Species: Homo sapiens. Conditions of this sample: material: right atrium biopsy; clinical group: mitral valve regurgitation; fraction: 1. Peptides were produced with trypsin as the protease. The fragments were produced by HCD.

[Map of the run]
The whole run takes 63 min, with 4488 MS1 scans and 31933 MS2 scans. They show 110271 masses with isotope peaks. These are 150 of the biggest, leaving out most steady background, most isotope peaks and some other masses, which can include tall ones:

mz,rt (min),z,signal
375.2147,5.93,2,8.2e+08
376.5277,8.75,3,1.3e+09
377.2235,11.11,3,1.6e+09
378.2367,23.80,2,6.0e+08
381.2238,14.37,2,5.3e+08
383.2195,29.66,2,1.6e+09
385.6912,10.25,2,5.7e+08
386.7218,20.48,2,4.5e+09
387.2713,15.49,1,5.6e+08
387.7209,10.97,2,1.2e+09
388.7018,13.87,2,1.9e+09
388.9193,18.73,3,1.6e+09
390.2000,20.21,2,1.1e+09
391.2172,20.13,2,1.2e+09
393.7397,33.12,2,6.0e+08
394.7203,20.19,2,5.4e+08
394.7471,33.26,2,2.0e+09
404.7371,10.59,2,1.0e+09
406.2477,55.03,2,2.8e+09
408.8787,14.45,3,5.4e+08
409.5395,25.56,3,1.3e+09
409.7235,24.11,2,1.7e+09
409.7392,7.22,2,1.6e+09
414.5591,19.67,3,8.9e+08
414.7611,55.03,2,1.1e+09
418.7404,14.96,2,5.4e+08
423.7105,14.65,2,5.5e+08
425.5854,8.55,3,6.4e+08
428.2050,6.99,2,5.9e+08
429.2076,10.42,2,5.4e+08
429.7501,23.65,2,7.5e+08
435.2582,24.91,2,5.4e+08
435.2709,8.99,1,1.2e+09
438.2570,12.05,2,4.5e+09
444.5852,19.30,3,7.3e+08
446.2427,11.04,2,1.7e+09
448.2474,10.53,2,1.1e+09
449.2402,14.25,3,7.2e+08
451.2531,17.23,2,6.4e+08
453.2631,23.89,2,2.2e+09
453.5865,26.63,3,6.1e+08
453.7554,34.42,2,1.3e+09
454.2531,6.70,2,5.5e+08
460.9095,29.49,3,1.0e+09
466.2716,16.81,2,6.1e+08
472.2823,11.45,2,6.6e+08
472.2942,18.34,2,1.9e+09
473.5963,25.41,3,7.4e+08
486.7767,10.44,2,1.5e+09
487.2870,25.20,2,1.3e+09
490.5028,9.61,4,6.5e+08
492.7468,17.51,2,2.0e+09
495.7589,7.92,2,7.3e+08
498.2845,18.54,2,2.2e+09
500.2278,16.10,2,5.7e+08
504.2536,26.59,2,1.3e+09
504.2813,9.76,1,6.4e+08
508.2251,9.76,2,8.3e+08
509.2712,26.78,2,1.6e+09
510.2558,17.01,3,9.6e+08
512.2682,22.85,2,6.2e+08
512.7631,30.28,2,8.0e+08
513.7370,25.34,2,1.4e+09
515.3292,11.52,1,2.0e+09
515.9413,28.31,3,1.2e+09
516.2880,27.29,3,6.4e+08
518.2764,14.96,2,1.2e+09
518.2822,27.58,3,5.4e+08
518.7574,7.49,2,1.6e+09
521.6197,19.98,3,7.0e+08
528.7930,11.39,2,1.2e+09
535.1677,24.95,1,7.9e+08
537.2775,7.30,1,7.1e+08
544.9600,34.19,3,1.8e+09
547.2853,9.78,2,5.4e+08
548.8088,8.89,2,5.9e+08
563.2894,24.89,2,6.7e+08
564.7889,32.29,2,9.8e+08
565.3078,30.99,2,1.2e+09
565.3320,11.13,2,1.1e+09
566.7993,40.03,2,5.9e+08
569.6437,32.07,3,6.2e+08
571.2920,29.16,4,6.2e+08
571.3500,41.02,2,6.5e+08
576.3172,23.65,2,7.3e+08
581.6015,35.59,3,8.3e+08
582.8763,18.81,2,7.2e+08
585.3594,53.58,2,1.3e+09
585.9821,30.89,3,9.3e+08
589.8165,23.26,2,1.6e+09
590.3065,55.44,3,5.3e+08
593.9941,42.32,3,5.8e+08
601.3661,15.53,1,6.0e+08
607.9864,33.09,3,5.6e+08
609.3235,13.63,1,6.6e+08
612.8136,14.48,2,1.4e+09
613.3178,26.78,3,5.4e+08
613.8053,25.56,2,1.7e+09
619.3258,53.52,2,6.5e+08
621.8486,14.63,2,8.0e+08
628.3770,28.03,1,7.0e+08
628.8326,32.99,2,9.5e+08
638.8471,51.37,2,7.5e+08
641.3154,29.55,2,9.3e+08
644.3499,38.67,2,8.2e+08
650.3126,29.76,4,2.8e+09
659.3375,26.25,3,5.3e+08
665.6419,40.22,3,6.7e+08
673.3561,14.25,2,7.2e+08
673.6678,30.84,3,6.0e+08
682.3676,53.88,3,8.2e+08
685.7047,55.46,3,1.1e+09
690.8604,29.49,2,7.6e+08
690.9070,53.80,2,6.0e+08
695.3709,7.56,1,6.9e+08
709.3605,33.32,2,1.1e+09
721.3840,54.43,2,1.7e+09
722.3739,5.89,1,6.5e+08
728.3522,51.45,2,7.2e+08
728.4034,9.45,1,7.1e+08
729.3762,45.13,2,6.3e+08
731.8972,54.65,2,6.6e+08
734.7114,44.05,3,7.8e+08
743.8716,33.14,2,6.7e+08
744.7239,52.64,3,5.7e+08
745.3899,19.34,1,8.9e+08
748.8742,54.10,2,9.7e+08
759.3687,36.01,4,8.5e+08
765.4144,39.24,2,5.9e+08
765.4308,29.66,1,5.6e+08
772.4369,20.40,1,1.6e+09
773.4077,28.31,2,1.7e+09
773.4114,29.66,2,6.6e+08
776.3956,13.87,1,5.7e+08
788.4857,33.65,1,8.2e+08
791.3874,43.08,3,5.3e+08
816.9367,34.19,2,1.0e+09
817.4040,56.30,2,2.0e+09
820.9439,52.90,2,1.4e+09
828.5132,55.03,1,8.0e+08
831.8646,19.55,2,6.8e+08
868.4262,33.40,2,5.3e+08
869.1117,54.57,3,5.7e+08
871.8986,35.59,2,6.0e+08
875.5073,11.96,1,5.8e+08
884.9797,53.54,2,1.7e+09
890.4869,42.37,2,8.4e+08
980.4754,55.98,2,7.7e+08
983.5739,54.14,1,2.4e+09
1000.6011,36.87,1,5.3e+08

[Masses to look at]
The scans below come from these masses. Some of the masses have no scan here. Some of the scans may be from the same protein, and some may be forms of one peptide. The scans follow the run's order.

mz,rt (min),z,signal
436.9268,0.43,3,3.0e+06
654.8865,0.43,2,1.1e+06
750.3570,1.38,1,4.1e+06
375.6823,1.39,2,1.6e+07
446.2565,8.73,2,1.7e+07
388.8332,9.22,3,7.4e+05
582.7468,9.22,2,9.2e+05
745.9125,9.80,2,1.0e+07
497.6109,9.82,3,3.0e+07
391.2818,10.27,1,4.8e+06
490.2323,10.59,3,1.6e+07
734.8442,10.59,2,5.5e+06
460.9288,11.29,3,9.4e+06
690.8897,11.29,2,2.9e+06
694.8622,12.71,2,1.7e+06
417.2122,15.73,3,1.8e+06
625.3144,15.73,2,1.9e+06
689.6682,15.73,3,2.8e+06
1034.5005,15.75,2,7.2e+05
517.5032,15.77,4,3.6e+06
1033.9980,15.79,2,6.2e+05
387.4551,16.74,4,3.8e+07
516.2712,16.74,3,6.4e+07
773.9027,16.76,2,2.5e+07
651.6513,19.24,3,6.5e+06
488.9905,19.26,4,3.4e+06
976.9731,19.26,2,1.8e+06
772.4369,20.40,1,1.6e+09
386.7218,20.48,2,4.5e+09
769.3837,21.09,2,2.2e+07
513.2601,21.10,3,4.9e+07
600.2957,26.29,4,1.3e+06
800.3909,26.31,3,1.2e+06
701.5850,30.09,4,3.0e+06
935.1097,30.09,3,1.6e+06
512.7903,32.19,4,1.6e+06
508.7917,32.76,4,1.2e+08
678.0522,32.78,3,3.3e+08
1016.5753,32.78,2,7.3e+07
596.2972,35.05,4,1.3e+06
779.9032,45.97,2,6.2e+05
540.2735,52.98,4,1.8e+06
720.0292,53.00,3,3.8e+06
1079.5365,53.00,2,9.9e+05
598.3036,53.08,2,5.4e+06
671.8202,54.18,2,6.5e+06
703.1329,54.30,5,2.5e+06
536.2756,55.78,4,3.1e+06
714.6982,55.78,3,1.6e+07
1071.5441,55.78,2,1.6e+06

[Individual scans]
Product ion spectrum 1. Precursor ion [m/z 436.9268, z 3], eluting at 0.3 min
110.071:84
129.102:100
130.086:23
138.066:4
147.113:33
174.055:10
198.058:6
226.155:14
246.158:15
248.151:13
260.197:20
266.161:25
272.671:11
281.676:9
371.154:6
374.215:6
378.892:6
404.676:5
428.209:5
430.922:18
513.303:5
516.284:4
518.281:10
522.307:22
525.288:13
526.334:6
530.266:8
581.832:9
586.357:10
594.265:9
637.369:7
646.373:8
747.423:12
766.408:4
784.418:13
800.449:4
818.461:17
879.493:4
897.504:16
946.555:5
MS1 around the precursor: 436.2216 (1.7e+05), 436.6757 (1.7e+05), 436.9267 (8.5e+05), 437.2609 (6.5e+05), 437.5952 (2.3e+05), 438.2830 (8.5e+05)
Fragment annotation: 129.102 is y(1)-H2O, 110.071 is immonium H, 147.113 is y(1), 266.161 is b(2), 130.086 is y(1)-NH3, 522.307 is y(9)++, 260.197 is y(2), 430.922 is precursor-H2O+++, 818.461 is y(7), 246.158 is b(4)++, 226.155 is internal KP, 248.151 is b(2)-H2O, 525.288 is b(9)++, 747.423 is y(6), 272.671 is b(5)-H2O++, 586.357 is y(10)++, 518.281 is y(4), 581.832 is b(10)++, 281.676 is b(5)++, 646.373 is y(5), 526.334 is internal PKATK, 374.215 is y(6)++, 513.303 is y(9)-H2O++, 946.555 is y(8), 800.449 is y(7)-H2O, 516.284 is b(9)-H2O++
Possible peptides: {"HKPKATKEQ[Deamidated]LK": "confident"}

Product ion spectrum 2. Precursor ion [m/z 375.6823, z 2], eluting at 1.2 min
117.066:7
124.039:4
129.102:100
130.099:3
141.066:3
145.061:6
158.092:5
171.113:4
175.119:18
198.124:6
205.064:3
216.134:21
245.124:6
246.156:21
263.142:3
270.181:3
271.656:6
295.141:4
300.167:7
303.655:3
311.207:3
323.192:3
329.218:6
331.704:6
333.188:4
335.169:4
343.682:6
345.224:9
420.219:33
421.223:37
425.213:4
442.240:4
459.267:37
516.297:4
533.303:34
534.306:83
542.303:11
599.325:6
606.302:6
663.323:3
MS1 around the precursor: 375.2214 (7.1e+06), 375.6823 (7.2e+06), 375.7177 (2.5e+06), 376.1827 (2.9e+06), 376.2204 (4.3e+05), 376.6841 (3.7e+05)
Fragment annotation: 459.267 is y(4), 246.156 is y(2), 175.119 is y(1), 542.303 is y(5)-CH4SO, 345.224 is y(3), 117.066 is a(2), 271.656 is y(5)-CH4SO++, 145.061 is b(2), 599.325 is y(6)-CH4SO, 343.682 is precursor-CH4SO++, 606.302 is y(5), 158.092 is y(1)-NH3, 295.141 is y(5)-NH3++, 442.240 is y(4)-NH3, 303.655 is y(5)++, 663.323 is y(6)
Possible peptides: {"SGM[Oxidation]NVAR": "confident"}

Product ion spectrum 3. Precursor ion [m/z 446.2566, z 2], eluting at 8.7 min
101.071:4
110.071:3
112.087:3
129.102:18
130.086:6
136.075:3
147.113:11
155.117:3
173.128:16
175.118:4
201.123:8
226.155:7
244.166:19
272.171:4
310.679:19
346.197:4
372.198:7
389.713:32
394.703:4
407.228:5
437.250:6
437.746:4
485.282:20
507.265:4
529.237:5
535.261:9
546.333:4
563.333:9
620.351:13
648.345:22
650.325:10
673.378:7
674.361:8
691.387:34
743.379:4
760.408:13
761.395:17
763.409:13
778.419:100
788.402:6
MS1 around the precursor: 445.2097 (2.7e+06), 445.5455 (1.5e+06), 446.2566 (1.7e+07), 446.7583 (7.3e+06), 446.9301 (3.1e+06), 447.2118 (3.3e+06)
Fragment annotation: no ion series assigned
Possible peptides: no confident match

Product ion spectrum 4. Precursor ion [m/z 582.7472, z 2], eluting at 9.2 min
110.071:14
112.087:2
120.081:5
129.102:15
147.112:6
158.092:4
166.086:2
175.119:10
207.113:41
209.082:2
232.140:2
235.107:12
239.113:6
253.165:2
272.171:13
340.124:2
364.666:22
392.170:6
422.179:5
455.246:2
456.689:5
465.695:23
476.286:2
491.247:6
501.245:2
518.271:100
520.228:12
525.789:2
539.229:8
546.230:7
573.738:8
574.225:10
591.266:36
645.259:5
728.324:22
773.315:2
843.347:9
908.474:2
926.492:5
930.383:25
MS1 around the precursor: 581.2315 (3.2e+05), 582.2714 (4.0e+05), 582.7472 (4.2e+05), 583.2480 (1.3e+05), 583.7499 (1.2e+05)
Fragment annotation: 207.113 is a(2), 591.266 is y(5), 930.383 is y(8), 465.695 is y(8)++, 364.666 is y(6)++, 728.324 is y(6), 110.071 is immonium H, 520.228 is y(4), 235.107 is b(2), 175.119 is y(1), 574.225 is b(5), 843.347 is y(7), 539.229 is y(9)++, 573.738 is precursor-H2O++, 546.230 is a(5), 392.170 is y(3), 120.081 is immonium F, 456.689 is y(8)-H2O++, 422.179 is y(7)++, 645.259 is b(6), 158.092 is y(1)-NH3, 112.087 is immonium R-NH3, 340.124 is internal SDH, 232.140 is y(2), 773.315 is b(7)
Possible peptides: {"SFSDHAQC[Carbamidomethyl]GR": "confident"}

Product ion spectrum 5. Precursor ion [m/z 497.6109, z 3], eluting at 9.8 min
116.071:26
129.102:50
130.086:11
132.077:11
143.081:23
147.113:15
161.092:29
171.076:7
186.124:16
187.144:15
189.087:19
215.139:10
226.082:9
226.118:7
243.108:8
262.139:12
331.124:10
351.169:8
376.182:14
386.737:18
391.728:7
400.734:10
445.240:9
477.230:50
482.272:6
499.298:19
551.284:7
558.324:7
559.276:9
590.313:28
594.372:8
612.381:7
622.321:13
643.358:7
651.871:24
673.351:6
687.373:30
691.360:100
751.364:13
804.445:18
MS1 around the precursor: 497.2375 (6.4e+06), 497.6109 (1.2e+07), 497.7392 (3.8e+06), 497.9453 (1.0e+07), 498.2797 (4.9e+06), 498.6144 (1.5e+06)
Fragment annotation: 691.360 is y(6), 477.230 is y(4), 129.102 is y(1)-H2O, 687.373 is b(7), 161.092 is a(2), 590.313 is y(5), 651.871 is y(12)++, 189.087 is b(2), 804.445 is y(7), 186.124 is internal GK, 147.113 is y(1), 187.144 is internal IT-CO, 376.182 is y(3), 262.139 is y(2), 130.086 is y(1)-NH3, 215.139 is internal IT, 331.124 is internal TND, 400.734 is b(8)++, 445.240 is b(5), 643.358 is y(12)-NH3++, 171.076 is b(2)-H2O, 558.324 is b(11)++, 391.728 is b(8)-H2O++, 673.351 is y(6)-H2O
Possible peptides: {"STGKANKITITNDK": "confident"}
Another precursor seems to contribute: NQEASLGM[Oxidation]K [z=2] - 243.108 is b(2), 351.169 is y(3), 551.284 is y(5), 622.321 is y(6), 751.364 is y(7)

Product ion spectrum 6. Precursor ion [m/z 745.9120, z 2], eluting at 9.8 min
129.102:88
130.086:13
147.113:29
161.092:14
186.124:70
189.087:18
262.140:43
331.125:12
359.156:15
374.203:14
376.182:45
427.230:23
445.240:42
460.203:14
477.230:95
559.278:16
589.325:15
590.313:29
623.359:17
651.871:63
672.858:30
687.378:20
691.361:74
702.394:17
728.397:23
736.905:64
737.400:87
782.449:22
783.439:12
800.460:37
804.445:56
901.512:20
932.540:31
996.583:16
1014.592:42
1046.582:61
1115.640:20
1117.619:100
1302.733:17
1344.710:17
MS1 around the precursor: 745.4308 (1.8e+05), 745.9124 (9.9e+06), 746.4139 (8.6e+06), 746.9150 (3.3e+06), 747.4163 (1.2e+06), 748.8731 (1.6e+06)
Same neutral mass as scan 5, in a different charge state and at about the same time. Shared peaks include that scan's y(1), y(2), y(3), y(4), y(5), y(6), y(7) and y(12)++.
Fragment annotation: 1117.619 is y(10), 477.230 is y(4), 129.102 is y(1)-H2O, 737.400 is precursor-NH3++, 691.361 is y(6), 186.124 is internal GK, 736.905 is precursor-H2O++, 651.871 is y(12)++, 1046.582 is y(9), 804.445 is y(7), 376.182 is y(3), 262.140 is y(2), 445.240 is b(5), 1014.592 is b(10), 800.460 is b(8), 932.540 is y(8), 672.858 is b(13)++, 590.313 is y(5), 147.113 is y(1), 427.230 is b(5)-H2O, 782.449 is b(8)-H2O, 901.512 is b(9), 687.378 is b(7), 1115.640 is b(11), 189.087 is b(2), 702.394 is y(13)++, 1302.733 is y(12), 623.359 is y(11)++, 1344.710 is b(13), 559.278 is b(6), 996.583 is b(10)-H2O, 359.156 is y(3)-NH3, 374.203 is b(4), 161.092 is a(2), 460.203 is y(4)-NH3, 130.086 is y(1)-NH3, 783.439 is b(8)-NH3, 331.125 is internal TND
Possible peptides: {"STGKANKITITNDK": "confident"}

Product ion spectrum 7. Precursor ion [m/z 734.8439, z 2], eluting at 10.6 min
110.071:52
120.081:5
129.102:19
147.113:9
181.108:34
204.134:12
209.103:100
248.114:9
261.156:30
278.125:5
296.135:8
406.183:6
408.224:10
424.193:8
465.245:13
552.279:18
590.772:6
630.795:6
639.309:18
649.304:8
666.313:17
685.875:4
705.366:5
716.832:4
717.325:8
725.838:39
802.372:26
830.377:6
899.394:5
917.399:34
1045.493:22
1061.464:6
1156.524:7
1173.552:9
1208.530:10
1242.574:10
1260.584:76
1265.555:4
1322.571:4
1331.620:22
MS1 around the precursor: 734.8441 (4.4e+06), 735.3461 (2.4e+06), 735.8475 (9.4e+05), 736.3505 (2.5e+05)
Fragment annotation: 209.103 is b(2), 1260.584 is y(12), 110.071 is immonium H, 725.838 is precursor-H2O++, 181.108 is a(2), 261.156 is y(3), 802.372 is y(8), 1331.620 is y(13), 1045.493 is y(10), 129.102 is y(1)-H2O, 639.309 is y(7), 666.313 is y(13)++, 465.245 is y(5), 204.134 is y(2), 1242.574 is y(12)-H2O, 1208.530 is b(11), 408.224 is y(4), 1173.552 is y(11), 147.113 is y(1), 296.135 is b(3), 649.304 is b(6)-H2O, 424.193 is b(4), 1156.524 is y(11)-NH3, 630.795 is y(12)++, 830.377 is b(7), 1061.464 is b(10), 406.183 is b(4)-H2O, 899.394 is b(8)-H2O, 120.081 is immonium F, 278.125 is b(3)-H2O, 1322.571 is b(13), 1265.555 is b(12)
Possible peptides: {"HASQKDYSSGFGGK": "confident"}

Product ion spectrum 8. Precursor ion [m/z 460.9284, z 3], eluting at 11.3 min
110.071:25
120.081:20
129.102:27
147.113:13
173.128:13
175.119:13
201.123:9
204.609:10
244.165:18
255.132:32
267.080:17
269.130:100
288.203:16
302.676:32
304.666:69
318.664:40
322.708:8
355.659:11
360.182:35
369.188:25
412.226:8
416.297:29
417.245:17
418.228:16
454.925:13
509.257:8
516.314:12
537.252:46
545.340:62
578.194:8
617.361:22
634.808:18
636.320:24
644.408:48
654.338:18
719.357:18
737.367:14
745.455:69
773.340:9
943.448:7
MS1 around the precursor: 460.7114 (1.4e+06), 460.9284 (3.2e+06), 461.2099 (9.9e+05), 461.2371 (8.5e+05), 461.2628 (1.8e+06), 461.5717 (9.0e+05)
Fragment annotation: 269.130 is b(4)++, 745.455 is y(6), 545.340 is y(4), 644.408 is y(5), 537.252 is b(4), 318.664 is b(5)++, 360.182 is b(6)-H2O++, 416.297 is y(3), 129.102 is y(1)-H2O, 110.071 is immonium H, 369.188 is b(6)++, 636.320 is b(5), 719.357 is b(6)-H2O, 737.367 is b(6), 173.128 is internal VT-CO, 454.925 is precursor-H2O+++, 147.113 is y(1), 204.609 is b(3)++, 201.123 is internal VT, 509.257 is a(4), 322.708 is y(5)++
Possible peptides: {"HRNEVTVELRK": "confident"}

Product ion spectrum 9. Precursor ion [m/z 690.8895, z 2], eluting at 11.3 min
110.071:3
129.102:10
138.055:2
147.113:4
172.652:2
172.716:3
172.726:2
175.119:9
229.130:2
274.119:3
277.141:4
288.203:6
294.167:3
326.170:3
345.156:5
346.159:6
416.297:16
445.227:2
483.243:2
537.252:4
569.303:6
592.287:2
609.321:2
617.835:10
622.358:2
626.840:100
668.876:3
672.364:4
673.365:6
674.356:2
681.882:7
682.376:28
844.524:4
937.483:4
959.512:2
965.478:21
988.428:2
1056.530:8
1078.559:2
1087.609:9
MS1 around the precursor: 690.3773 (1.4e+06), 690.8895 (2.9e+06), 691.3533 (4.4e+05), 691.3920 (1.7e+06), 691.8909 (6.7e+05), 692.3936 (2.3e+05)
The same neutral mass as scan 8, in a different charge state and at about the same time. The peaks in common include that scan's b(4), y(1) and y(3).
Fragment annotation: 682.376 is precursor-NH3++, 965.478 is b(8), 416.297 is y(3), 129.102 is y(1)-H2O, 617.835 is b(10)++, 1087.609 is y(9), 681.882 is precursor-H2O++, 277.141 is b(2)-NH3, 844.524 is y(7), 147.113 is y(1), 537.252 is b(4), 937.483 is a(8), 294.167 is b(2), 110.071 is immonium H, 483.243 is b(8)++, 1078.559 is b(9), 609.321 is b(10)-NH3++, 622.358 is y(10)++
Possible peptides: {"HRNEVTVELRK": "confident"}

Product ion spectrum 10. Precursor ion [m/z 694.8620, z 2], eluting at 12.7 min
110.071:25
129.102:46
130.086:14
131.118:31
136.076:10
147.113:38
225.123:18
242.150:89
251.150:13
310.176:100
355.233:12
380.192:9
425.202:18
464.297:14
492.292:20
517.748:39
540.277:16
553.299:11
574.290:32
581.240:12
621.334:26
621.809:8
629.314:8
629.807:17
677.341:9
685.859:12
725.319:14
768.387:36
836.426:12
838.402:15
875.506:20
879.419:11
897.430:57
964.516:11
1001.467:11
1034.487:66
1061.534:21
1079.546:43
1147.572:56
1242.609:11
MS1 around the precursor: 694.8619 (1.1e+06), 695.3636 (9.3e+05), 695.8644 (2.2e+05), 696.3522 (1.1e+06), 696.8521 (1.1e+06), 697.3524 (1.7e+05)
Fragment annotation: 310.176 is y(2), 242.150 is b(2), 1034.487 is y(8), 897.430 is y(7), 1147.572 is y(9), 129.102 is y(1)-H2O, 1079.546 is b(9), 517.748 is y(8)++, 147.113 is y(1), 768.387 is y(6), 574.290 is y(9)++, 621.334 is b(5), 110.071 is immonium H, 1061.534 is b(9)-H2O, 492.292 is b(4), 425.202 is y(3), 225.123 is b(2)-NH3, 629.807 is y(10)-NH3++, 540.277 is b(9)++, 464.297 is a(4), 130.086 is y(1)-NH3, 251.150 is internal LH, 836.426 is b(7), 685.859 is precursor-H2O++, 355.233 is b(3), 553.299 is y(4), 964.516 is b(8), 1242.609 is b(10), 879.419 is y(7)-H2O, 136.076 is immonium Y, 380.192 is internal LHE, 629.314 is y(10)-H2O++, 621.809 is b(10)++
Possible peptides: {"LQLHESQKDYK": "confident"}

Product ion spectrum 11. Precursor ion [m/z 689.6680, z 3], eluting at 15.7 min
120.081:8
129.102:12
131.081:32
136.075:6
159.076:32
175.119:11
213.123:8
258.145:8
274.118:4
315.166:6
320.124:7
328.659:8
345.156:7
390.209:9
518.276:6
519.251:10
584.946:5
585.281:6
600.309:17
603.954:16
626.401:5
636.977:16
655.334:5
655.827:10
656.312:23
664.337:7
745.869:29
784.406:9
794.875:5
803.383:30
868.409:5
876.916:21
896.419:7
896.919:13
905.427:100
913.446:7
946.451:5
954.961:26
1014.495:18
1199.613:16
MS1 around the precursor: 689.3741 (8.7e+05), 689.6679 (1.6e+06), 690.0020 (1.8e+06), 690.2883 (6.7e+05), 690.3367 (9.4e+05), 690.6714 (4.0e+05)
Fragment annotation: 905.427 is y(15)++, 159.076 is b(2), 131.081 is a(2), 803.383 is y(13)++, 745.869 is y(12)++, 954.961 is y(16)++, 656.312 is y(5), 876.916 is y(14)++, 1014.495 is y(8), 600.309 is y(10)++, 1199.613 is y(10), 603.954 is y(15)+++, 636.977 is y(16)+++, 896.919 is y(15)-NH3++, 175.119 is y(1), 519.251 is y(4), 655.827 is y(11)-NH3++, 784.406 is y(6), 390.209 is y(3), 120.081 is immonium F, 258.145 is b(3), 328.659 is y(5)++, 320.124 is internal GFD, 664.337 is y(11)++, 896.419 is y(7)-NH3, 913.446 is y(7), 315.166 is b(4), 136.075 is immonium Y, 655.334 is y(11)-H2O++, 868.409 is y(14)-NH3++, 946.451 is y(16)-NH3++, 794.875 is y(13)-NH3++
Possible peptides: {"SAVGFDYQGKTEKHESQR": "confident"}

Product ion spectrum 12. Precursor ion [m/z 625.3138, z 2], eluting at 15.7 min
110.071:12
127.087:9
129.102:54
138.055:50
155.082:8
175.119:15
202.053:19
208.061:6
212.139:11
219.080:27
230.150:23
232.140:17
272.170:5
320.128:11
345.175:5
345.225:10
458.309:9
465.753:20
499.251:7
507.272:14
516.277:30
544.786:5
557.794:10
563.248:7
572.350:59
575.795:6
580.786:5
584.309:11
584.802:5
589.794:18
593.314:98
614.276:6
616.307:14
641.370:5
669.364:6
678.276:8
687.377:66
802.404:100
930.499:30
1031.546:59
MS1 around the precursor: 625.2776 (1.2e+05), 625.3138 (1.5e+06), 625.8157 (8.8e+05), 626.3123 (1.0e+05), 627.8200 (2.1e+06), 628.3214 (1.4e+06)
Fragment annotation: 802.404 is y(7), 593.314 is precursor-CH4SO++, 687.377 is y(6), 1031.546 is y(9), 572.350 is y(5), 930.499 is y(8), 516.277 is y(9)++, 219.080 is b(2), 230.150 is internal TK, 465.753 is y(8)++, 589.794 is y(10)++, 232.140 is y(2), 175.119 is y(1), 616.307 is precursor-H2O++, 507.272 is y(9)-H2O++, 212.139 is internal TK-H2O, 320.128 is b(3), 557.794 is y(10)-CH4SO++, 345.225 is y(3), 458.309 is y(4), 155.082 is b(2)-CH4SO, 678.276 is b(6), 563.248 is b(5), 499.251 is b(5)-CH4SO, 614.276 is b(6)-CH4SO, 345.175 is internal TKD, 580.786 is y(10)-H2O++
Possible peptides: {"AM[Oxidation]TKDN[Deamidated]NLLGR": "confident"}

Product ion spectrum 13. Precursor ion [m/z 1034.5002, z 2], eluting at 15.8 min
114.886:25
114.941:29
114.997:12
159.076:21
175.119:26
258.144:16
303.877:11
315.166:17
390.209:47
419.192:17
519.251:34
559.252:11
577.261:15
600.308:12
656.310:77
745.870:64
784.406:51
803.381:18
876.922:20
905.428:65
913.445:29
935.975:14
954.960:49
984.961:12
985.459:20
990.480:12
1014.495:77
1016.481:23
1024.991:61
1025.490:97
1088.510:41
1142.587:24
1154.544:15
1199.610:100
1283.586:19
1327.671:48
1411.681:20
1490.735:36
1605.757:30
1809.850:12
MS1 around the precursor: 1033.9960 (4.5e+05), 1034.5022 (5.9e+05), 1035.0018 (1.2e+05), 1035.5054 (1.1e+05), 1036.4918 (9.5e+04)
Fragment annotation: 1199.610 is y(10), 1025.490 is precursor-NH3++, 1014.495 is y(8), 656.310 is y(5), 905.428 is y(15)++, 745.870 is y(12)++, 1024.991 is precursor-H2O++, 784.406 is y(6), 954.960 is y(16)++, 1327.671 is y(11), 390.209 is y(3), 1490.735 is y(12), 519.251 is y(4), 1605.757 is y(13), 913.445 is y(7), 175.119 is y(1), 1142.587 is y(9), 159.076 is b(2), 876.922 is y(14)++, 1411.681 is b(13), 1283.586 is b(12), 803.381 is y(13)++, 315.166 is b(4), 419.192 is internal VGFD, 258.144 is b(3), 577.261 is b(6), 1154.544 is b(11), 990.480 is y(17)++, 600.308 is y(10)++, 1809.850 is y(15), 559.252 is b(6)-H2O
Possible peptides: {"SAVGFDYQGKTEKHESQR with an M+1 precursor": "confident"}

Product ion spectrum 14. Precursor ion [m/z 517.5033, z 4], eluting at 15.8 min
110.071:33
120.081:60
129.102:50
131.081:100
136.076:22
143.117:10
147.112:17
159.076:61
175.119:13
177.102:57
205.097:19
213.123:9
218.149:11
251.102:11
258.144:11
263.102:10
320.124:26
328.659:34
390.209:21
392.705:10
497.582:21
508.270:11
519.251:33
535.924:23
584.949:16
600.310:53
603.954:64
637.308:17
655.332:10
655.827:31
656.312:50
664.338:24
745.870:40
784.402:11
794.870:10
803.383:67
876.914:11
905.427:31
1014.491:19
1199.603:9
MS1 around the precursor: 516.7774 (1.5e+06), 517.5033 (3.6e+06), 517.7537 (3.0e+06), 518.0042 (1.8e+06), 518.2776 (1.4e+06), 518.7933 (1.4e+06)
The same neutral mass as scan 11, in a different charge state and at about the same time. Shared peaks include that scan's y(10), y(10)++, y(11)++, y(12)++, y(13)++, y(14)++, y(15)++ and y(15)+++.
Fragment annotation: 131.081 is a(2), 803.383 is y(13)++, 603.954 is y(15)+++, 159.076 is b(2), 120.081 is immonium F, 177.102 is internal GF-CO, 600.310 is y(10)++, 656.312 is y(5), 745.870 is y(12)++, 328.659 is y(5)++, 519.251 is y(4), 110.071 is immonium H, 655.827 is y(11)-NH3++, 905.427 is y(15)++, 320.124 is internal GFD, 664.338 is y(11)++, 535.924 is y(13)+++, 136.076 is immonium Y, 390.209 is y(3), 497.582 is y(12)+++, 1014.491 is y(8), 205.097 is internal GF, 584.949 is y(14)+++, 175.119 is y(1), 876.914 is y(14)++, 784.402 is y(6), 258.144 is b(3), 794.870 is y(13)-NH3++, 392.705 is y(6)++, 263.102 is internal FD, 655.332 is y(11)-H2O++, 1199.603 is y(10)
Possible peptides: {"SAVGFDYQGKTEKHESQR": "confident"}

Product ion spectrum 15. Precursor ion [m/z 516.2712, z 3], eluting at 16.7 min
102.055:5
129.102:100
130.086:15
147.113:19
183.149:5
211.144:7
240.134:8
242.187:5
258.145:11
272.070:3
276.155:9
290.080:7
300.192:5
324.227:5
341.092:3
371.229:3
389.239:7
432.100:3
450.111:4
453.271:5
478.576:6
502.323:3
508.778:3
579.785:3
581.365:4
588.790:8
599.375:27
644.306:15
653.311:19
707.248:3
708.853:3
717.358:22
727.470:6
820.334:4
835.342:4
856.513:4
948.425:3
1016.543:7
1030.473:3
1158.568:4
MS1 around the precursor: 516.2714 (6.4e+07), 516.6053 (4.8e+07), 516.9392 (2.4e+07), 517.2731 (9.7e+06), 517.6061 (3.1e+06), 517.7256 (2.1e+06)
Fragment annotation: 129.102 is y(1)-H2O, 599.375 is y(5), 717.358 is y(11)++, 653.311 is y(10)++, 147.113 is y(1), 644.306 is y(10)-H2O++, 130.086 is y(1)-NH3, 258.145 is y(2)-H2O, 276.155 is y(2), 588.790 is y(9)++, 1016.543 is y(8), 389.239 is y(3), 211.144 is internal PL, 290.080 is internal EC[Carbamidomethyl], 727.470 is y(6), 478.576 is y(11)+++, 242.187 is b(2), 453.271 is internal PLLE, 300.192 is y(5)++, 324.227 is internal PLL, 183.149 is internal PL-CO, 102.055 is immonium E, 581.365 is y(5)-H2O, 856.513 is y(7), 820.334 is b(6), 450.111 is internal EC[Carbamidomethyl]C[Carbamidomethyl], 1158.568 is b(9), 579.785 is b(9)++, 371.229 is b(3), 708.853 is y(11)-NH3++, 272.070 is internal EC[Carbamidomethyl]-H2O, 502.323 is y(4), 432.100 is internal EC[Carbamidomethyl]C[Carbamidomethyl]-H2O, 948.425 is b(7), 508.778 is y(8)++
Possible peptides: {"LKEC[Carbamidomethyl]C[Carbamidomethyl]EKPLLEK": "confident"}

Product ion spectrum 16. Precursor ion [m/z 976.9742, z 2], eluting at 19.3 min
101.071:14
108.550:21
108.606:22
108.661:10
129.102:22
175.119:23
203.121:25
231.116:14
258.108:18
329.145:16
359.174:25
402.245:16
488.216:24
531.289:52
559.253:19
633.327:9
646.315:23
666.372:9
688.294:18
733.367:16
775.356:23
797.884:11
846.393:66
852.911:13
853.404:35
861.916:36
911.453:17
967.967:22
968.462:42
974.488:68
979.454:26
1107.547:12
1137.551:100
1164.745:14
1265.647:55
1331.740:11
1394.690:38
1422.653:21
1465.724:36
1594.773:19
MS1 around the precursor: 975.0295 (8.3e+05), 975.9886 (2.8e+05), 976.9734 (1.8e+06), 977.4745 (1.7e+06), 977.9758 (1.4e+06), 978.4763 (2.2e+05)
Fragment annotation: 1137.551 is y(9), 974.488 is y(8), 846.393 is y(7), 1265.647 is y(10), 531.289 is y(4), 968.462 is precursor-NH3++, 1394.690 is y(11), 1465.724 is y(12), 861.916 is y(14)++, 853.404 is y(14)-NH3++, 979.454 is b(8), 203.121 is a(2), 359.174 is b(3), 488.216 is b(4), 175.119 is y(1), 646.315 is y(5), 775.356 is y(6), 967.967 is precursor-H2O++, 1422.653 is b(12), 1594.773 is y(13), 559.253 is b(5), 258.108 is internal QE, 688.294 is b(6), 911.453 is y(15)++, 329.145 is internal QEA, 402.245 is y(3), 733.367 is y(12)++, 101.071 is immonium Q, 231.116 is b(2), 852.911 is y(14)-H2O++, 1107.547 is b(9), 797.884 is y(13)++, 633.327 is y(10)++
Possible peptides: {"MVQEAEKYKAEDEVQR": "confident"}

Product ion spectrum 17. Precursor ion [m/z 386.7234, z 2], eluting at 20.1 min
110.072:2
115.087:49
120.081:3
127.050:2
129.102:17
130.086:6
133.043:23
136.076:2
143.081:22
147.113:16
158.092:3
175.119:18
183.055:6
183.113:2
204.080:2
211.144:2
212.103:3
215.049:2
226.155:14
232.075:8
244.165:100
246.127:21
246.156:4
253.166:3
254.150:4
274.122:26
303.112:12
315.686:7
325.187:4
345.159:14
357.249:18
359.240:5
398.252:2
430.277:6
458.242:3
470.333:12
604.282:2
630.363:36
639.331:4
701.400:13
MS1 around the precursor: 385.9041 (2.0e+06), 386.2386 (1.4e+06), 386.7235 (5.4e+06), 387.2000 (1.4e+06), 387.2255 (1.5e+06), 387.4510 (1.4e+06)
Fragment annotation: 244.165 is y(2), 115.087 is a(2), 630.363 is y(5), 274.122 is internal C[Carbamidomethyl]L, 133.043 is immonium C(cam), 143.081 is b(2), 246.127 is internal C[Carbamidomethyl]L-CO, 357.249 is y(3), 129.102 is y(1)-H2O, 147.113 is y(1), 226.155 is y(2)-H2O, 345.159 is internal AC[Carbamidomethyl]L, 701.400 is y(6), 470.333 is y(4), 303.112 is b(3), 232.075 is internal AC[Carbamidomethyl], 315.686 is y(5)++, 130.086 is y(1)-NH3, 458.242 is internal AC[Carbamidomethyl]LL, 211.144 is internal LP, 204.080 is internal AC[Carbamidomethyl]-CO
Possible peptides: {"AAC[Carbamidomethyl]LLPK": "confident"}

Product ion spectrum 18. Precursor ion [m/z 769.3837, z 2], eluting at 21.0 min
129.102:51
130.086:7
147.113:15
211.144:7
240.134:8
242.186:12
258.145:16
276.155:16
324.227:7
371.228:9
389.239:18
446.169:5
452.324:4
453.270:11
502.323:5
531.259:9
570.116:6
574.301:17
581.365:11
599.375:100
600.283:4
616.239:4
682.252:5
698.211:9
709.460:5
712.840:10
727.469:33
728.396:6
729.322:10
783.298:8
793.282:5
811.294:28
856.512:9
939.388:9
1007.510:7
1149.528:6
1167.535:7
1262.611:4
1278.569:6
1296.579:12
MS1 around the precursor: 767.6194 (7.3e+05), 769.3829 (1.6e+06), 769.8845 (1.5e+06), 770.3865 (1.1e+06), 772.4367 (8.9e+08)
Compared with scan 15, the neutral mass is about 9.04 Da lighter. Recurring here: that scan's b(3), y(1), y(2), y(3), y(4), y(5), y(6) and y(7). Moved by the same mass, divided by the ion's charge: scan 15's b(6) to 811.294, b(7) to 939.388, b(9) to 1149.528, y(8) to 1007.510, y(11)++ to 712.840.
Fragment annotation: 599.375 is y(5), 129.102 is y(1)-H2O, 727.469 is y(6), 811.294 is b(6), 389.239 is y(3), 276.155 is y(2), 258.145 is y(2)-H2O, 147.113 is y(1), 242.186 is b(2), 1296.579 is y(10), 581.365 is y(5)-H2O, 453.270 is internal PLLE, 712.840 is y(11)++, 939.388 is b(7), 371.228 is b(3), 531.259 is b(4), 856.512 is y(7), 783.298 is a(6), 130.086 is y(1)-NH3, 211.144 is internal PL, 1007.510 is y(8), 1167.535 is y(9), 324.227 is internal PLL, 1278.569 is y(10)-H2O, 570.116 is internal EC[Carbamidomethyl]C[Trioxidation]E, 1149.528 is b(9), 709.460 is y(6)-H2O, 793.282 is b(6)-H2O, 502.323 is y(4), 682.252 is b(5), 452.324 is internal KPLL, 1262.611 is b(10)
Possible peptides: {"LKEC[Carbamidomethyl]C[Trioxidation]EKPLLEK": "probable"}

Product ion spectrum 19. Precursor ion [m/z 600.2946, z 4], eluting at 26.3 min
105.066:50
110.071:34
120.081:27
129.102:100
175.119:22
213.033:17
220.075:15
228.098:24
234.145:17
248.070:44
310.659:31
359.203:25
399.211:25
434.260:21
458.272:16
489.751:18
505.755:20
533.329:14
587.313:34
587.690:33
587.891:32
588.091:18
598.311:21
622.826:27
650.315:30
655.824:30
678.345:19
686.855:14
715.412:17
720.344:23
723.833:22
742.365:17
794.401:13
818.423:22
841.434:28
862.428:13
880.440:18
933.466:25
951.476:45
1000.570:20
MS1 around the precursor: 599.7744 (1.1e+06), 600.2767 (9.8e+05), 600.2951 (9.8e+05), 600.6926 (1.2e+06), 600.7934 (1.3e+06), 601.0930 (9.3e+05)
Fragment annotation: 587.313 is y(5), 120.081 is immonium F, 622.826 is y(11)++, 359.203 is y(3), 175.119 is y(1), 678.345 is y(12)-NH3++, 715.412 is y(6), 458.272 is y(4), 686.855 is y(12)++, 794.401 is y(14)++
Possible peptides: {"FKEASTM[Oxidation]TNQAESEIKEVPSR": "probable"}

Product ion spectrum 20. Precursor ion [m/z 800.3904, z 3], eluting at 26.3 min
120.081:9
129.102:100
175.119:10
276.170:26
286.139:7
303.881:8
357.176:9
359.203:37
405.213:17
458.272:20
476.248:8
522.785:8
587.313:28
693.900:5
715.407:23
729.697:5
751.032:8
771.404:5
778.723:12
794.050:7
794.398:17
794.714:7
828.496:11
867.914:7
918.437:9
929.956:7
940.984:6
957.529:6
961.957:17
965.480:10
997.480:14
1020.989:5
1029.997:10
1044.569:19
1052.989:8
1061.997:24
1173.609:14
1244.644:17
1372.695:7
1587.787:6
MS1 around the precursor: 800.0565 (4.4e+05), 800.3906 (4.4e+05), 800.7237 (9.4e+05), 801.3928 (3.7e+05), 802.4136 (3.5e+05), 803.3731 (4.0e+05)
Fragment annotation: 359.203 is y(3), 587.313 is y(5), 276.170 is b(2), 1061.997 is y(19)++, 715.407 is y(6), 458.272 is y(4), 1044.569 is y(9), 405.213 is b(3), 794.398 is y(14)++, 1244.644 is y(11), 961.957 is y(17)++, 997.480 is y(18)++, 1173.609 is y(10), 778.723 is precursor-CH4SO+++, 828.496 is y(7), 175.119 is y(1), 965.480 is y(18)-CH4SO++, 1029.997 is y(19)-CH4SO++, 120.081 is immonium F, 918.437 is y(16)++, 476.248 is b(4), 751.032 is y(20)+++, 1052.989 is y(19)-H2O++, 522.785 is y(9)++, 929.956 is y(17)-CH4SO++, 1372.695 is y(12), 867.914 is y(15)++, 794.050 is precursor-H2O+++, 1587.787 is y(14), 957.529 is y(8)
Possible peptides: {"FKEASTM[Oxidation]TNQAESEIKEVPSR with an M+1 precursor": "confident"}

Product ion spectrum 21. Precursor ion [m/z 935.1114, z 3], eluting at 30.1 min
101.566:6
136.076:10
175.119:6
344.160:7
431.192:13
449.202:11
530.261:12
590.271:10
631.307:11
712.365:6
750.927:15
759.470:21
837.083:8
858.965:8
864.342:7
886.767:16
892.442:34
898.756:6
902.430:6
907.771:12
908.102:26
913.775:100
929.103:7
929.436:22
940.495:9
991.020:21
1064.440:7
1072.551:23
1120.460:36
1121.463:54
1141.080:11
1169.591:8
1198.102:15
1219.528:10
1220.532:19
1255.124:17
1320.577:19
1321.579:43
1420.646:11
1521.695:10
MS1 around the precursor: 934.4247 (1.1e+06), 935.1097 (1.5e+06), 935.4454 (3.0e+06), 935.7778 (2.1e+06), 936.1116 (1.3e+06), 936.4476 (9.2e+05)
Fragment annotation: 913.775 is precursor-CH4SO+++, 1072.551 is y(18)++, 929.436 is precursor-NH3+++, 759.470 is y(7), 991.020 is y(17)++, 1255.124 is y(22)++, 750.927 is y(13)++, 1198.102 is y(21)++, 1141.080 is y(19)++, 136.076 is immonium Y, 940.495 is y(16)++, 837.083 is y(22)+++, 1169.591 is y(20)++, 858.965 is y(15)++, 929.103 is precursor-H2O+++, 175.119 is y(1)
Possible peptides: {"M[Oxidation]M[Oxidation]NGGHYTYSENRVEKDGLILTSR": "probable"}
Another precursor seems to contribute: SPYTVTVGQAC[Carbamidomethyl]NPSAC[Carbamidomethyl]R [z=2] - 449.202 is b(4), 590.271 is y(5), 864.342 is y(7), 1120.460 is y(10), 1219.528 is y(11), 1320.577 is y(12)

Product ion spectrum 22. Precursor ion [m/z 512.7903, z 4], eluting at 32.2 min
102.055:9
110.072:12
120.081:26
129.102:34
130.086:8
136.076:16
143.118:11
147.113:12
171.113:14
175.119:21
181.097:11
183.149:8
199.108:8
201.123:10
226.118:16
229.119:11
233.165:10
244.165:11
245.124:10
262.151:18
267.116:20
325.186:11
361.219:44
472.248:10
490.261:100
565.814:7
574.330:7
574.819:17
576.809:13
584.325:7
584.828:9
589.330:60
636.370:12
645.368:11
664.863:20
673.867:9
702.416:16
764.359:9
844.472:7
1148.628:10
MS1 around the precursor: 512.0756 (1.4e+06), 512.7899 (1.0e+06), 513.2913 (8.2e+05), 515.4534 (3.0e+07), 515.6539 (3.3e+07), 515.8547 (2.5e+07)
Fragment annotation: no ion series assigned
Possible peptides: unidentified

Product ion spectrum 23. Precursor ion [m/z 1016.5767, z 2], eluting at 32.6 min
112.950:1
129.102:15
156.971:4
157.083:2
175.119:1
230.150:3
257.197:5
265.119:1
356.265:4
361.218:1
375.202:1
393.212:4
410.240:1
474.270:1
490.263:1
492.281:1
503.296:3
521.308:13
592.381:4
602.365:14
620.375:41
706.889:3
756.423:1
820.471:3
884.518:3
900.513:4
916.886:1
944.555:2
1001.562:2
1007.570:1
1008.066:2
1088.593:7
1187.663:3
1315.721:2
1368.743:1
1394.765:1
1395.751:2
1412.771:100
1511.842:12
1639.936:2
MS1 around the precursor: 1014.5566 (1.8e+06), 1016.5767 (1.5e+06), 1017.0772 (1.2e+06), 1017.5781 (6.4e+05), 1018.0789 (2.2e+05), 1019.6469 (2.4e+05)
Fragment annotation: 1412.771 is y(13), 620.375 is b(5), 602.365 is b(5)-H2O, 521.308 is b(4), 1511.842 is y(14), 1088.593 is y(10), 257.197 is internal KK, 356.265 is internal KKV, 900.513 is y(8), 592.381 is a(5), 393.212 is b(3), 884.518 is y(16)++, 820.471 is y(15)++, 1187.663 is y(11), 503.296 is b(4)-H2O, 706.889 is y(13)++, 230.150 is internal TK, 1008.066 is precursor-NH3++, 944.555 is b(8), 1315.721 is y(12), 1395.751 is y(13)-NH3, 1001.562 is y(9), 1639.936 is y(15), 1007.570 is precursor-H2O++, 1394.765 is y(13)-H2O, 361.218 is y(3), 492.281 is y(9)-H2O++, 175.119 is y(1), 756.423 is y(14)++, 375.202 is b(3)-H2O, 490.263 is y(4), 265.119 is b(2)
Possible peptides: {"YTKKVPQVSTPTLVEVSR": "confident"}

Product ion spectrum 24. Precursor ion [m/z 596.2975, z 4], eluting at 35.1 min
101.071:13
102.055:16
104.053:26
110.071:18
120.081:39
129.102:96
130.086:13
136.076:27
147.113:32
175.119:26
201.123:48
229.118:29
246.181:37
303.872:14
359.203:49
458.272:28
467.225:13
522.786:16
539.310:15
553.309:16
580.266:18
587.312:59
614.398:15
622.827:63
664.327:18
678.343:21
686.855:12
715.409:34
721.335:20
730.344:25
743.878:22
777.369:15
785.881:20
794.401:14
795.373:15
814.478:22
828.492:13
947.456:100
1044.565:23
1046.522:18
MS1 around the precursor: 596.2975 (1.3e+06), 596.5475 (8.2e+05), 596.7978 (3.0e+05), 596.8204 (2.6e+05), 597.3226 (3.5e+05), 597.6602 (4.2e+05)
Compared with scan 19, this peptide measures about 15.99 Da lighter. Shared peaks include scan 19's y(1), y(3), y(4), y(5), y(6), y(11)++, y(12)++ and y(14)++.
Fragment annotation: 622.827 is y(11)++, 587.312 is y(5), 359.203 is y(3), 201.123 is internal EV-CO, 120.081 is immonium F, 715.409 is y(6), 229.118 is internal EV, 458.272 is y(4), 175.119 is y(1), 104.053 is immonium M, 1044.565 is y(9), 743.878 is y(13)++, 678.343 is y(12)-NH3++, 785.881 is y(14)-NH3++, 664.327 is b(6), 522.786 is y(9)++, 102.055 is immonium E, 795.373 is b(7), 794.401 is y(14)++, 828.492 is y(7), 101.071 is immonium Q, 686.855 is y(12)++
Possible peptides: {"FKEASTMTNQAESEIKEVPSR": "confident"}

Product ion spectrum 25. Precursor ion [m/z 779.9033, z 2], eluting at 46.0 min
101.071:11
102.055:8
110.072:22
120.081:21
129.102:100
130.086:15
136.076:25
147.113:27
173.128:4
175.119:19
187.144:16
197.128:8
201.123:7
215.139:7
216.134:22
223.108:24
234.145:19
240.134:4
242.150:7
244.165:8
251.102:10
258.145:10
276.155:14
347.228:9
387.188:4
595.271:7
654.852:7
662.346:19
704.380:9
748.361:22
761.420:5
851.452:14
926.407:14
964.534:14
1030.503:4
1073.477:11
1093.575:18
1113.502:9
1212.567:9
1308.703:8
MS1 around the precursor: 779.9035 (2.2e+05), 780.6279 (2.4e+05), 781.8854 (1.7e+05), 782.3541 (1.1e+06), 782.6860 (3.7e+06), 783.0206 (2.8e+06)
Fragment annotation: 129.102 is y(1)-H2O, 147.113 is y(1), 136.076 is immonium Y, 223.108 is a(2), 216.134 is y(2)-H2O, 120.081 is immonium F, 234.145 is y(2), 1093.575 is y(9), 130.086 is y(1)-NH3, 964.534 is y(8), 851.452 is y(7), 258.145 is internal KE, 251.102 is b(2), 1212.567 is b(10), 1113.502 is b(9), 347.228 is y(3), 704.380 is y(6), 102.055 is immonium E, 1308.703 is y(11), 201.123 is internal IS, 595.271 is b(5), 654.852 is y(11)++, 173.128 is internal IS-CO, 240.134 is internal KE-H2O
Possible peptides: {"SYSKELFEEVISK": "confident"}

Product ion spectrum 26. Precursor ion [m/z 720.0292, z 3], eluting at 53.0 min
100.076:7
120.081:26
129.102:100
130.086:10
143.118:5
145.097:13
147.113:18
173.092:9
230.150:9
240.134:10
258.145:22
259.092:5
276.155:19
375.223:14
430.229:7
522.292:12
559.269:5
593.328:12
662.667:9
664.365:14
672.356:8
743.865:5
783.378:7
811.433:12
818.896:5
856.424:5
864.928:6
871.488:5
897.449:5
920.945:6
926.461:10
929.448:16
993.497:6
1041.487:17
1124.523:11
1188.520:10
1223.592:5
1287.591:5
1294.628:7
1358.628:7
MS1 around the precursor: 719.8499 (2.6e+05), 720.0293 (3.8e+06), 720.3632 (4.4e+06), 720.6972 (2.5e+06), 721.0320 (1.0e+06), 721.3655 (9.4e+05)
Fragment annotation: 129.102 is y(1)-H2O, 120.081 is immonium F, 258.145 is y(2)-H2O, 276.155 is y(2), 147.113 is y(1), 1041.487 is y(9), 929.448 is y(16)++, 664.365 is y(6), 375.223 is y(3), 145.097 is a(2), 593.328 is y(5), 522.292 is y(4), 811.433 is y(7), 1124.523 is y(10)-CH4SO, 130.086 is y(1)-NH3, 926.461 is y(8), 1188.520 is y(10), 173.092 is b(2), 230.150 is internal TK, 662.667 is y(17)+++, 672.356 is b(6), 1358.628 is y(12), 1294.628 is y(12)-CH4SO, 430.229 is b(4), 783.378 is b(14)++, 864.928 is y(15)++, 993.497 is y(17)++, 920.945 is y(16)-NH3++, 897.449 is y(16)-CH4SO++, 259.092 is internal EQ[Deamidated], 1287.591 is y(11), 1223.592 is y(11)-CH4SO, 871.488 is b(8), 559.269 is b(5), 818.896 is b(15)++, 743.865 is y(13)++
Possible peptides: {"ATKEQ[Deamidated]LKAVM[Oxidation]DDFAAFVEK": "confident"}

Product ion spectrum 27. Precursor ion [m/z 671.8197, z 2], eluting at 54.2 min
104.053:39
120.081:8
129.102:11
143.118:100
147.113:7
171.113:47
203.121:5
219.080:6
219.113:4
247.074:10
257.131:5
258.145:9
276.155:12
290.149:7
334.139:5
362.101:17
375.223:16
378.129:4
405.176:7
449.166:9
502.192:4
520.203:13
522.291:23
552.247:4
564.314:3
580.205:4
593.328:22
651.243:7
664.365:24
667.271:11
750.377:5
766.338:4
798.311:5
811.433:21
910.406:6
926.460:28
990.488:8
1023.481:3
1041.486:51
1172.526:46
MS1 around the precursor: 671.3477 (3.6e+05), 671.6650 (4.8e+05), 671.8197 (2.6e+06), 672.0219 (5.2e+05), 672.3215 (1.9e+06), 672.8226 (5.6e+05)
Compared with scan 26, this peptide measures about 815.44 Da lighter. Shared peaks include scan 26's y(2), y(3), y(4), y(5), y(6), y(7), y(8) and y(9).
Fragment annotation: 143.118 is a(2), 1041.486 is y(9), 171.113 is b(2), 1172.526 is y(10), 104.053 is immonium M, 926.460 is y(8), 664.365 is y(6), 522.291 is y(4), 593.328 is y(5), 811.433 is y(7), 362.101 is internal MDD, 375.223 is y(3), 276.155 is y(2), 129.102 is y(1)-H2O, 247.074 is internal MD, 258.145 is y(2)-H2O, 449.166 is internal DDFA, 120.081 is immonium F, 147.113 is y(1), 290.149 is internal FAA, 405.176 is internal DFAA, 219.080 is internal MD-CO, 334.139 is internal DFA, 378.129 is internal DDF, 219.113 is internal FA, 1023.481 is y(9)-H2O
Possible peptides: {"AVMDDFAAFVEK": "confident"}
Another precursor seems to contribute: VTRVEFEELC[Carbamidomethyl]ADLFER [z=3] - 564.314 is y(4), 750.377 is y(6), 910.406 is y(7), 990.488 is b(8)

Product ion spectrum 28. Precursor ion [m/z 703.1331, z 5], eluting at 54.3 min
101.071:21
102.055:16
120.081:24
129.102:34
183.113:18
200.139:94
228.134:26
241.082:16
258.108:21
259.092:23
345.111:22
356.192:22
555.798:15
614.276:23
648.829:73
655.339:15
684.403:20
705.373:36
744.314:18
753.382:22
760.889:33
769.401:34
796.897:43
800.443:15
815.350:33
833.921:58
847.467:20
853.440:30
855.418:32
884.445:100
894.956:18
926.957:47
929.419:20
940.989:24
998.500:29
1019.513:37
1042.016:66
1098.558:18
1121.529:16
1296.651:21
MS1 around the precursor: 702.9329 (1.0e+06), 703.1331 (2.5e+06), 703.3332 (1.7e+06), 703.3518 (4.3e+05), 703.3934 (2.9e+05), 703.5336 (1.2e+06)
Fragment annotation: 926.957 is y(17)++, 796.897 is y(15)++, 1019.513 is y(9), 815.350 is b(9), 853.440 is y(16)++, 356.192 is internal VANA, 753.382 is y(14)++, 258.108 is b(3), 684.403 is y(6), 847.467 is y(7), 744.314 is b(8), 894.956 is y(17)-CH4SO++, 102.055 is immonium E
Possible peptides: {"AEGSDVANAVLDGADC[Carbamidomethyl]IM[Oxidation]LSGETAKGDYPLEAVR with an M+1 precursor": "probable"}

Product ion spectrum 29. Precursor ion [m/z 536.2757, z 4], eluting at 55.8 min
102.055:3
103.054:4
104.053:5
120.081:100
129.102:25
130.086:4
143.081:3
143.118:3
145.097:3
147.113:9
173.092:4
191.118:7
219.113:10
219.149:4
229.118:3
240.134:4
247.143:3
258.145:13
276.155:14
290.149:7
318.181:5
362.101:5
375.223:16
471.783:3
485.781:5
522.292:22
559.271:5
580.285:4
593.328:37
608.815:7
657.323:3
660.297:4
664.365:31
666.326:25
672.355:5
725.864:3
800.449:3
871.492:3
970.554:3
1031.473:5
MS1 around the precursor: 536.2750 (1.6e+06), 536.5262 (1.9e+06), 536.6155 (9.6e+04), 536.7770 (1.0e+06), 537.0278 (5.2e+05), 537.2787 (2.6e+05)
Compared with scan 26, this peptide measures about 15.99 Da lighter. Shared peaks include scan 26's b(6), b(8), y(1), y(2), y(3), y(4), y(5) and y(6).
Fragment annotation: 120.081 is immonium F, 593.328 is y(5), 664.365 is y(6), 666.326 is b(12)++, 129.102 is y(1)-H2O, 522.292 is y(4), 375.223 is y(3), 276.155 is y(2), 258.145 is y(2)-H2O, 219.113 is internal FA, 147.113 is y(1), 191.118 is internal FA-CO, 290.149 is internal FAA, 608.815 is b(11)++, 104.053 is immonium M, 672.355 is b(6), 318.181 is internal AFV, 362.101 is internal MDD, 559.271 is b(5), 485.781 is b(9)++, 219.149 is internal FV-CO, 130.086 is y(1)-NH3, 173.092 is b(2), 970.554 is b(9), 800.449 is b(7), 145.097 is a(2), 871.492 is b(8), 143.081 is internal AA, 229.118 is internal VE, 247.143 is internal FV, 102.055 is immonium E
Possible peptides: {"ATKEQ[Deamidated]LKAVMDDFAAFVEK": "probable"}

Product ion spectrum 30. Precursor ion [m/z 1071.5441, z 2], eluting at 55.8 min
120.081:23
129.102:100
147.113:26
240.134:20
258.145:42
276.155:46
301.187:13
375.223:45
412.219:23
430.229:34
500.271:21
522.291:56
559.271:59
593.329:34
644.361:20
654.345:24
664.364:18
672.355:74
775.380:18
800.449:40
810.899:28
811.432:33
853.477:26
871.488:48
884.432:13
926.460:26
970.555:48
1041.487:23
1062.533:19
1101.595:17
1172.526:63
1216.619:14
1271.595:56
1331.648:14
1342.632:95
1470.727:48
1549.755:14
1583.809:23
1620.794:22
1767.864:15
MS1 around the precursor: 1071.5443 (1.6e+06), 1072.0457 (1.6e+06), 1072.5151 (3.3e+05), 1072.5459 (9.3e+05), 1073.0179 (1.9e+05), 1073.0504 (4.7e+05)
Same neutral mass as scan 29, at another charge and at about the same time. Recurring here: scan 29's b(8), b(9), y(1), y(2), y(3), y(4), y(5) and y(6).
Fragment annotation: 129.102 is y(1)-H2O, 1342.632 is y(12), 672.355 is b(6), 1172.526 is y(10), 559.271 is b(5), 1271.595 is y(11), 522.291 is y(4), 871.488 is b(8), 970.555 is b(9), 1470.727 is y(13), 276.155 is y(2), 375.223 is y(3), 258.145 is y(2)-H2O, 800.449 is b(7), 593.329 is y(5), 430.229 is b(4), 811.432 is y(7), 810.899 is b(15)++, 926.460 is y(8), 853.477 is b(8)-H2O, 147.113 is y(1), 654.345 is b(6)-H2O, 412.219 is b(4)-H2O, 1583.809 is y(14), 120.081 is immonium F, 1041.487 is y(9), 1620.794 is b(15), 500.271 is internal KEQ[Deamidated]L, 644.361 is a(6), 1062.533 is precursor-H2O++, 775.380 is b(14)++, 664.364 is y(6), 1101.595 is b(10), 1767.864 is b(16), 1331.648 is b(12), 1549.755 is b(14), 1216.619 is b(11), 884.432 is b(16)++, 301.187 is b(3)
Possible peptides: {"ATKEQ[Deamidated]LKAVMDDFAAFVEK": "confident"}

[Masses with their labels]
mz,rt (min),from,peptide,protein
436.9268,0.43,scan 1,HKPKATKEQ[Deamidated]LK,ALB
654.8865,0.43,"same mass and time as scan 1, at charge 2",HKPKATKEQ[Deamidated]LK,ALB
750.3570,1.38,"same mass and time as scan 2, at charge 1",SGM[Oxidation]NVAR,PKM
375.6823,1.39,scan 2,SGM[Oxidation]NVAR,PKM
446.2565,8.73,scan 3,unknown,-
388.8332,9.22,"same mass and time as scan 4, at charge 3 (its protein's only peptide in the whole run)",SFSDHAQC[Carbamidomethyl]GR,NTAN1 (rests on one peptide)
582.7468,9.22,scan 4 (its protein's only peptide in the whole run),SFSDHAQC[Carbamidomethyl]GR,NTAN1 (rests on one peptide)
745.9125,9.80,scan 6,STGKANKITITNDK,HSPA1A (or a close relative)
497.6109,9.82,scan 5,STGKANKITITNDK,HSPA1A (or a close relative)
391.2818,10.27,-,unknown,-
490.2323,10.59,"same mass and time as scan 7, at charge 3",HASQKDYSSGFGGK,CTTN
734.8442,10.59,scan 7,HASQKDYSSGFGGK,CTTN
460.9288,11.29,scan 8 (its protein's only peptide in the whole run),HRNEVTVELRK,KPNA3 (rests on one peptide)
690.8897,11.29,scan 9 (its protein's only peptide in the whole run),HRNEVTVELRK,KPNA3 (rests on one peptide)
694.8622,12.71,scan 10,LQLHESQKDYK,CTTN
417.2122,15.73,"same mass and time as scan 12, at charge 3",AM[Oxidation]TKDN[Deamidated]NLLGR,HSPA1A (or a close relative)
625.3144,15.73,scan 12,AM[Oxidation]TKDN[Deamidated]NLLGR,HSPA1A (or a close relative)
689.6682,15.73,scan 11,SAVGFDYQGKTEKHESQR,CTTN
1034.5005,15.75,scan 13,SAVGFDYQGKTEKHESQR with an M+1 precursor,CTTN
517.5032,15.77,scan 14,SAVGFDYQGKTEKHESQR,CTTN
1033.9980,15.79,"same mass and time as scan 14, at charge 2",SAVGFDYQGKTEKHESQR,CTTN
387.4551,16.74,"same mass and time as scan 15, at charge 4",LKEC[Carbamidomethyl]C[Carbamidomethyl]EKPLLEK,ALB
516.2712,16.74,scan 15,LKEC[Carbamidomethyl]C[Carbamidomethyl]EKPLLEK,ALB
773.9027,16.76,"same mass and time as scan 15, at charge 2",LKEC[Carbamidomethyl]C[Carbamidomethyl]EKPLLEK,ALB
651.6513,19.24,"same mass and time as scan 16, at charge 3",MVQEAEKYKAEDEVQR,HSPA1A
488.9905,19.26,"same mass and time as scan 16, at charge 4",MVQEAEKYKAEDEVQR,HSPA1A
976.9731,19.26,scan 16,MVQEAEKYKAEDEVQR,HSPA1A
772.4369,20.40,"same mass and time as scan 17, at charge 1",AAC[Carbamidomethyl]LLPK,ALB
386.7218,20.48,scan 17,AAC[Carbamidomethyl]LLPK,ALB
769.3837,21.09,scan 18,LKEC[Carbamidomethyl]C[Trioxidation]EKPLLEK,ALB
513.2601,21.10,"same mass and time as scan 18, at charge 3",LKEC[Carbamidomethyl]C[Trioxidation]EKPLLEK,ALB
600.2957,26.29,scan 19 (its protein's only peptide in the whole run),FKEASTM[Oxidation]TNQAESEIKEVPSR,GPRIN3 (rests on one peptide)
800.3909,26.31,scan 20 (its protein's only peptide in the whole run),FKEASTM[Oxidation]TNQAESEIKEVPSR with an M+1 precursor,GPRIN3 (rests on one peptide)
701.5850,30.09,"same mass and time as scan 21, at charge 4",M[Oxidation]M[Oxidation]NGGHYTYSENRVEKDGLILTSR,PARK7
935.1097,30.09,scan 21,M[Oxidation]M[Oxidation]NGGHYTYSENRVEKDGLILTSR,PARK7
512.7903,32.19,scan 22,unknown,-
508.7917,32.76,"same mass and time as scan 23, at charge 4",YTKKVPQVSTPTLVEVSR,ALB
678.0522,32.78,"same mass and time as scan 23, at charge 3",YTKKVPQVSTPTLVEVSR,ALB
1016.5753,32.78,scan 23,YTKKVPQVSTPTLVEVSR,ALB
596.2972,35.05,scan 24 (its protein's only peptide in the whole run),FKEASTMTNQAESEIKEVPSR,GPRIN3 (rests on one peptide)
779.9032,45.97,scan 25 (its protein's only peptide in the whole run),SYSKELFEEVISK,UBE4B (rests on one peptide)
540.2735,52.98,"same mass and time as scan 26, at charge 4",ATKEQ[Deamidated]LKAVM[Oxidation]DDFAAFVEK,ALB
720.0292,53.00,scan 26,ATKEQ[Deamidated]LKAVM[Oxidation]DDFAAFVEK,ALB
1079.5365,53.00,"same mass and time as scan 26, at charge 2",ATKEQ[Deamidated]LKAVM[Oxidation]DDFAAFVEK,ALB
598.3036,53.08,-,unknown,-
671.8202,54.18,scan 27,AVMDDFAAFVEK,ALB
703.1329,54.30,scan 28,AEGSDVANAVLDGADC[Carbamidomethyl]IM[Oxidation]LSGETAKGDYPLEAVR with an M+1 precursor,PKM
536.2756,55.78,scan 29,ATKEQ[Deamidated]LKAVMDDFAAFVEK,ALB
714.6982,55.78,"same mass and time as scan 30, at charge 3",ATKEQ[Deamidated]LKAVMDDFAAFVEK,ALB
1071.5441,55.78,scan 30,ATKEQ[Deamidated]LKAVMDDFAAFVEK,ALB

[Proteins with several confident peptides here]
- Scans 1, 15, 17, 18, 23, 26, 27, 29 and 30: 6 peptides of Albumin (ALB, P02768). These scans cover residues 199-205, 299-310, 435-452 and 559-581 of its 609 residues.
- Scans 2 and 28: 2 peptides of Pyruvate kinase PKM (PKM, P14618). These scans cover residues 67-73 and 343-376 of its 531 residues.
- Scans 5, 6, 12 and 16: 3 peptides of Heat shock 70 kDa protein 1A (HSPA1A, P0DMV8). These scans cover residues 448-458, 494-507 and 518-533 of its 641 residues. 2 of the peptides could also come from a close relative.
- Scans 7, 10, 11, 13 and 14: 3 peptides of Src substrate cortactin (CTTN, Q14247). These scans cover residues 148-161, 172-189 and 256-266 of its 550 residues.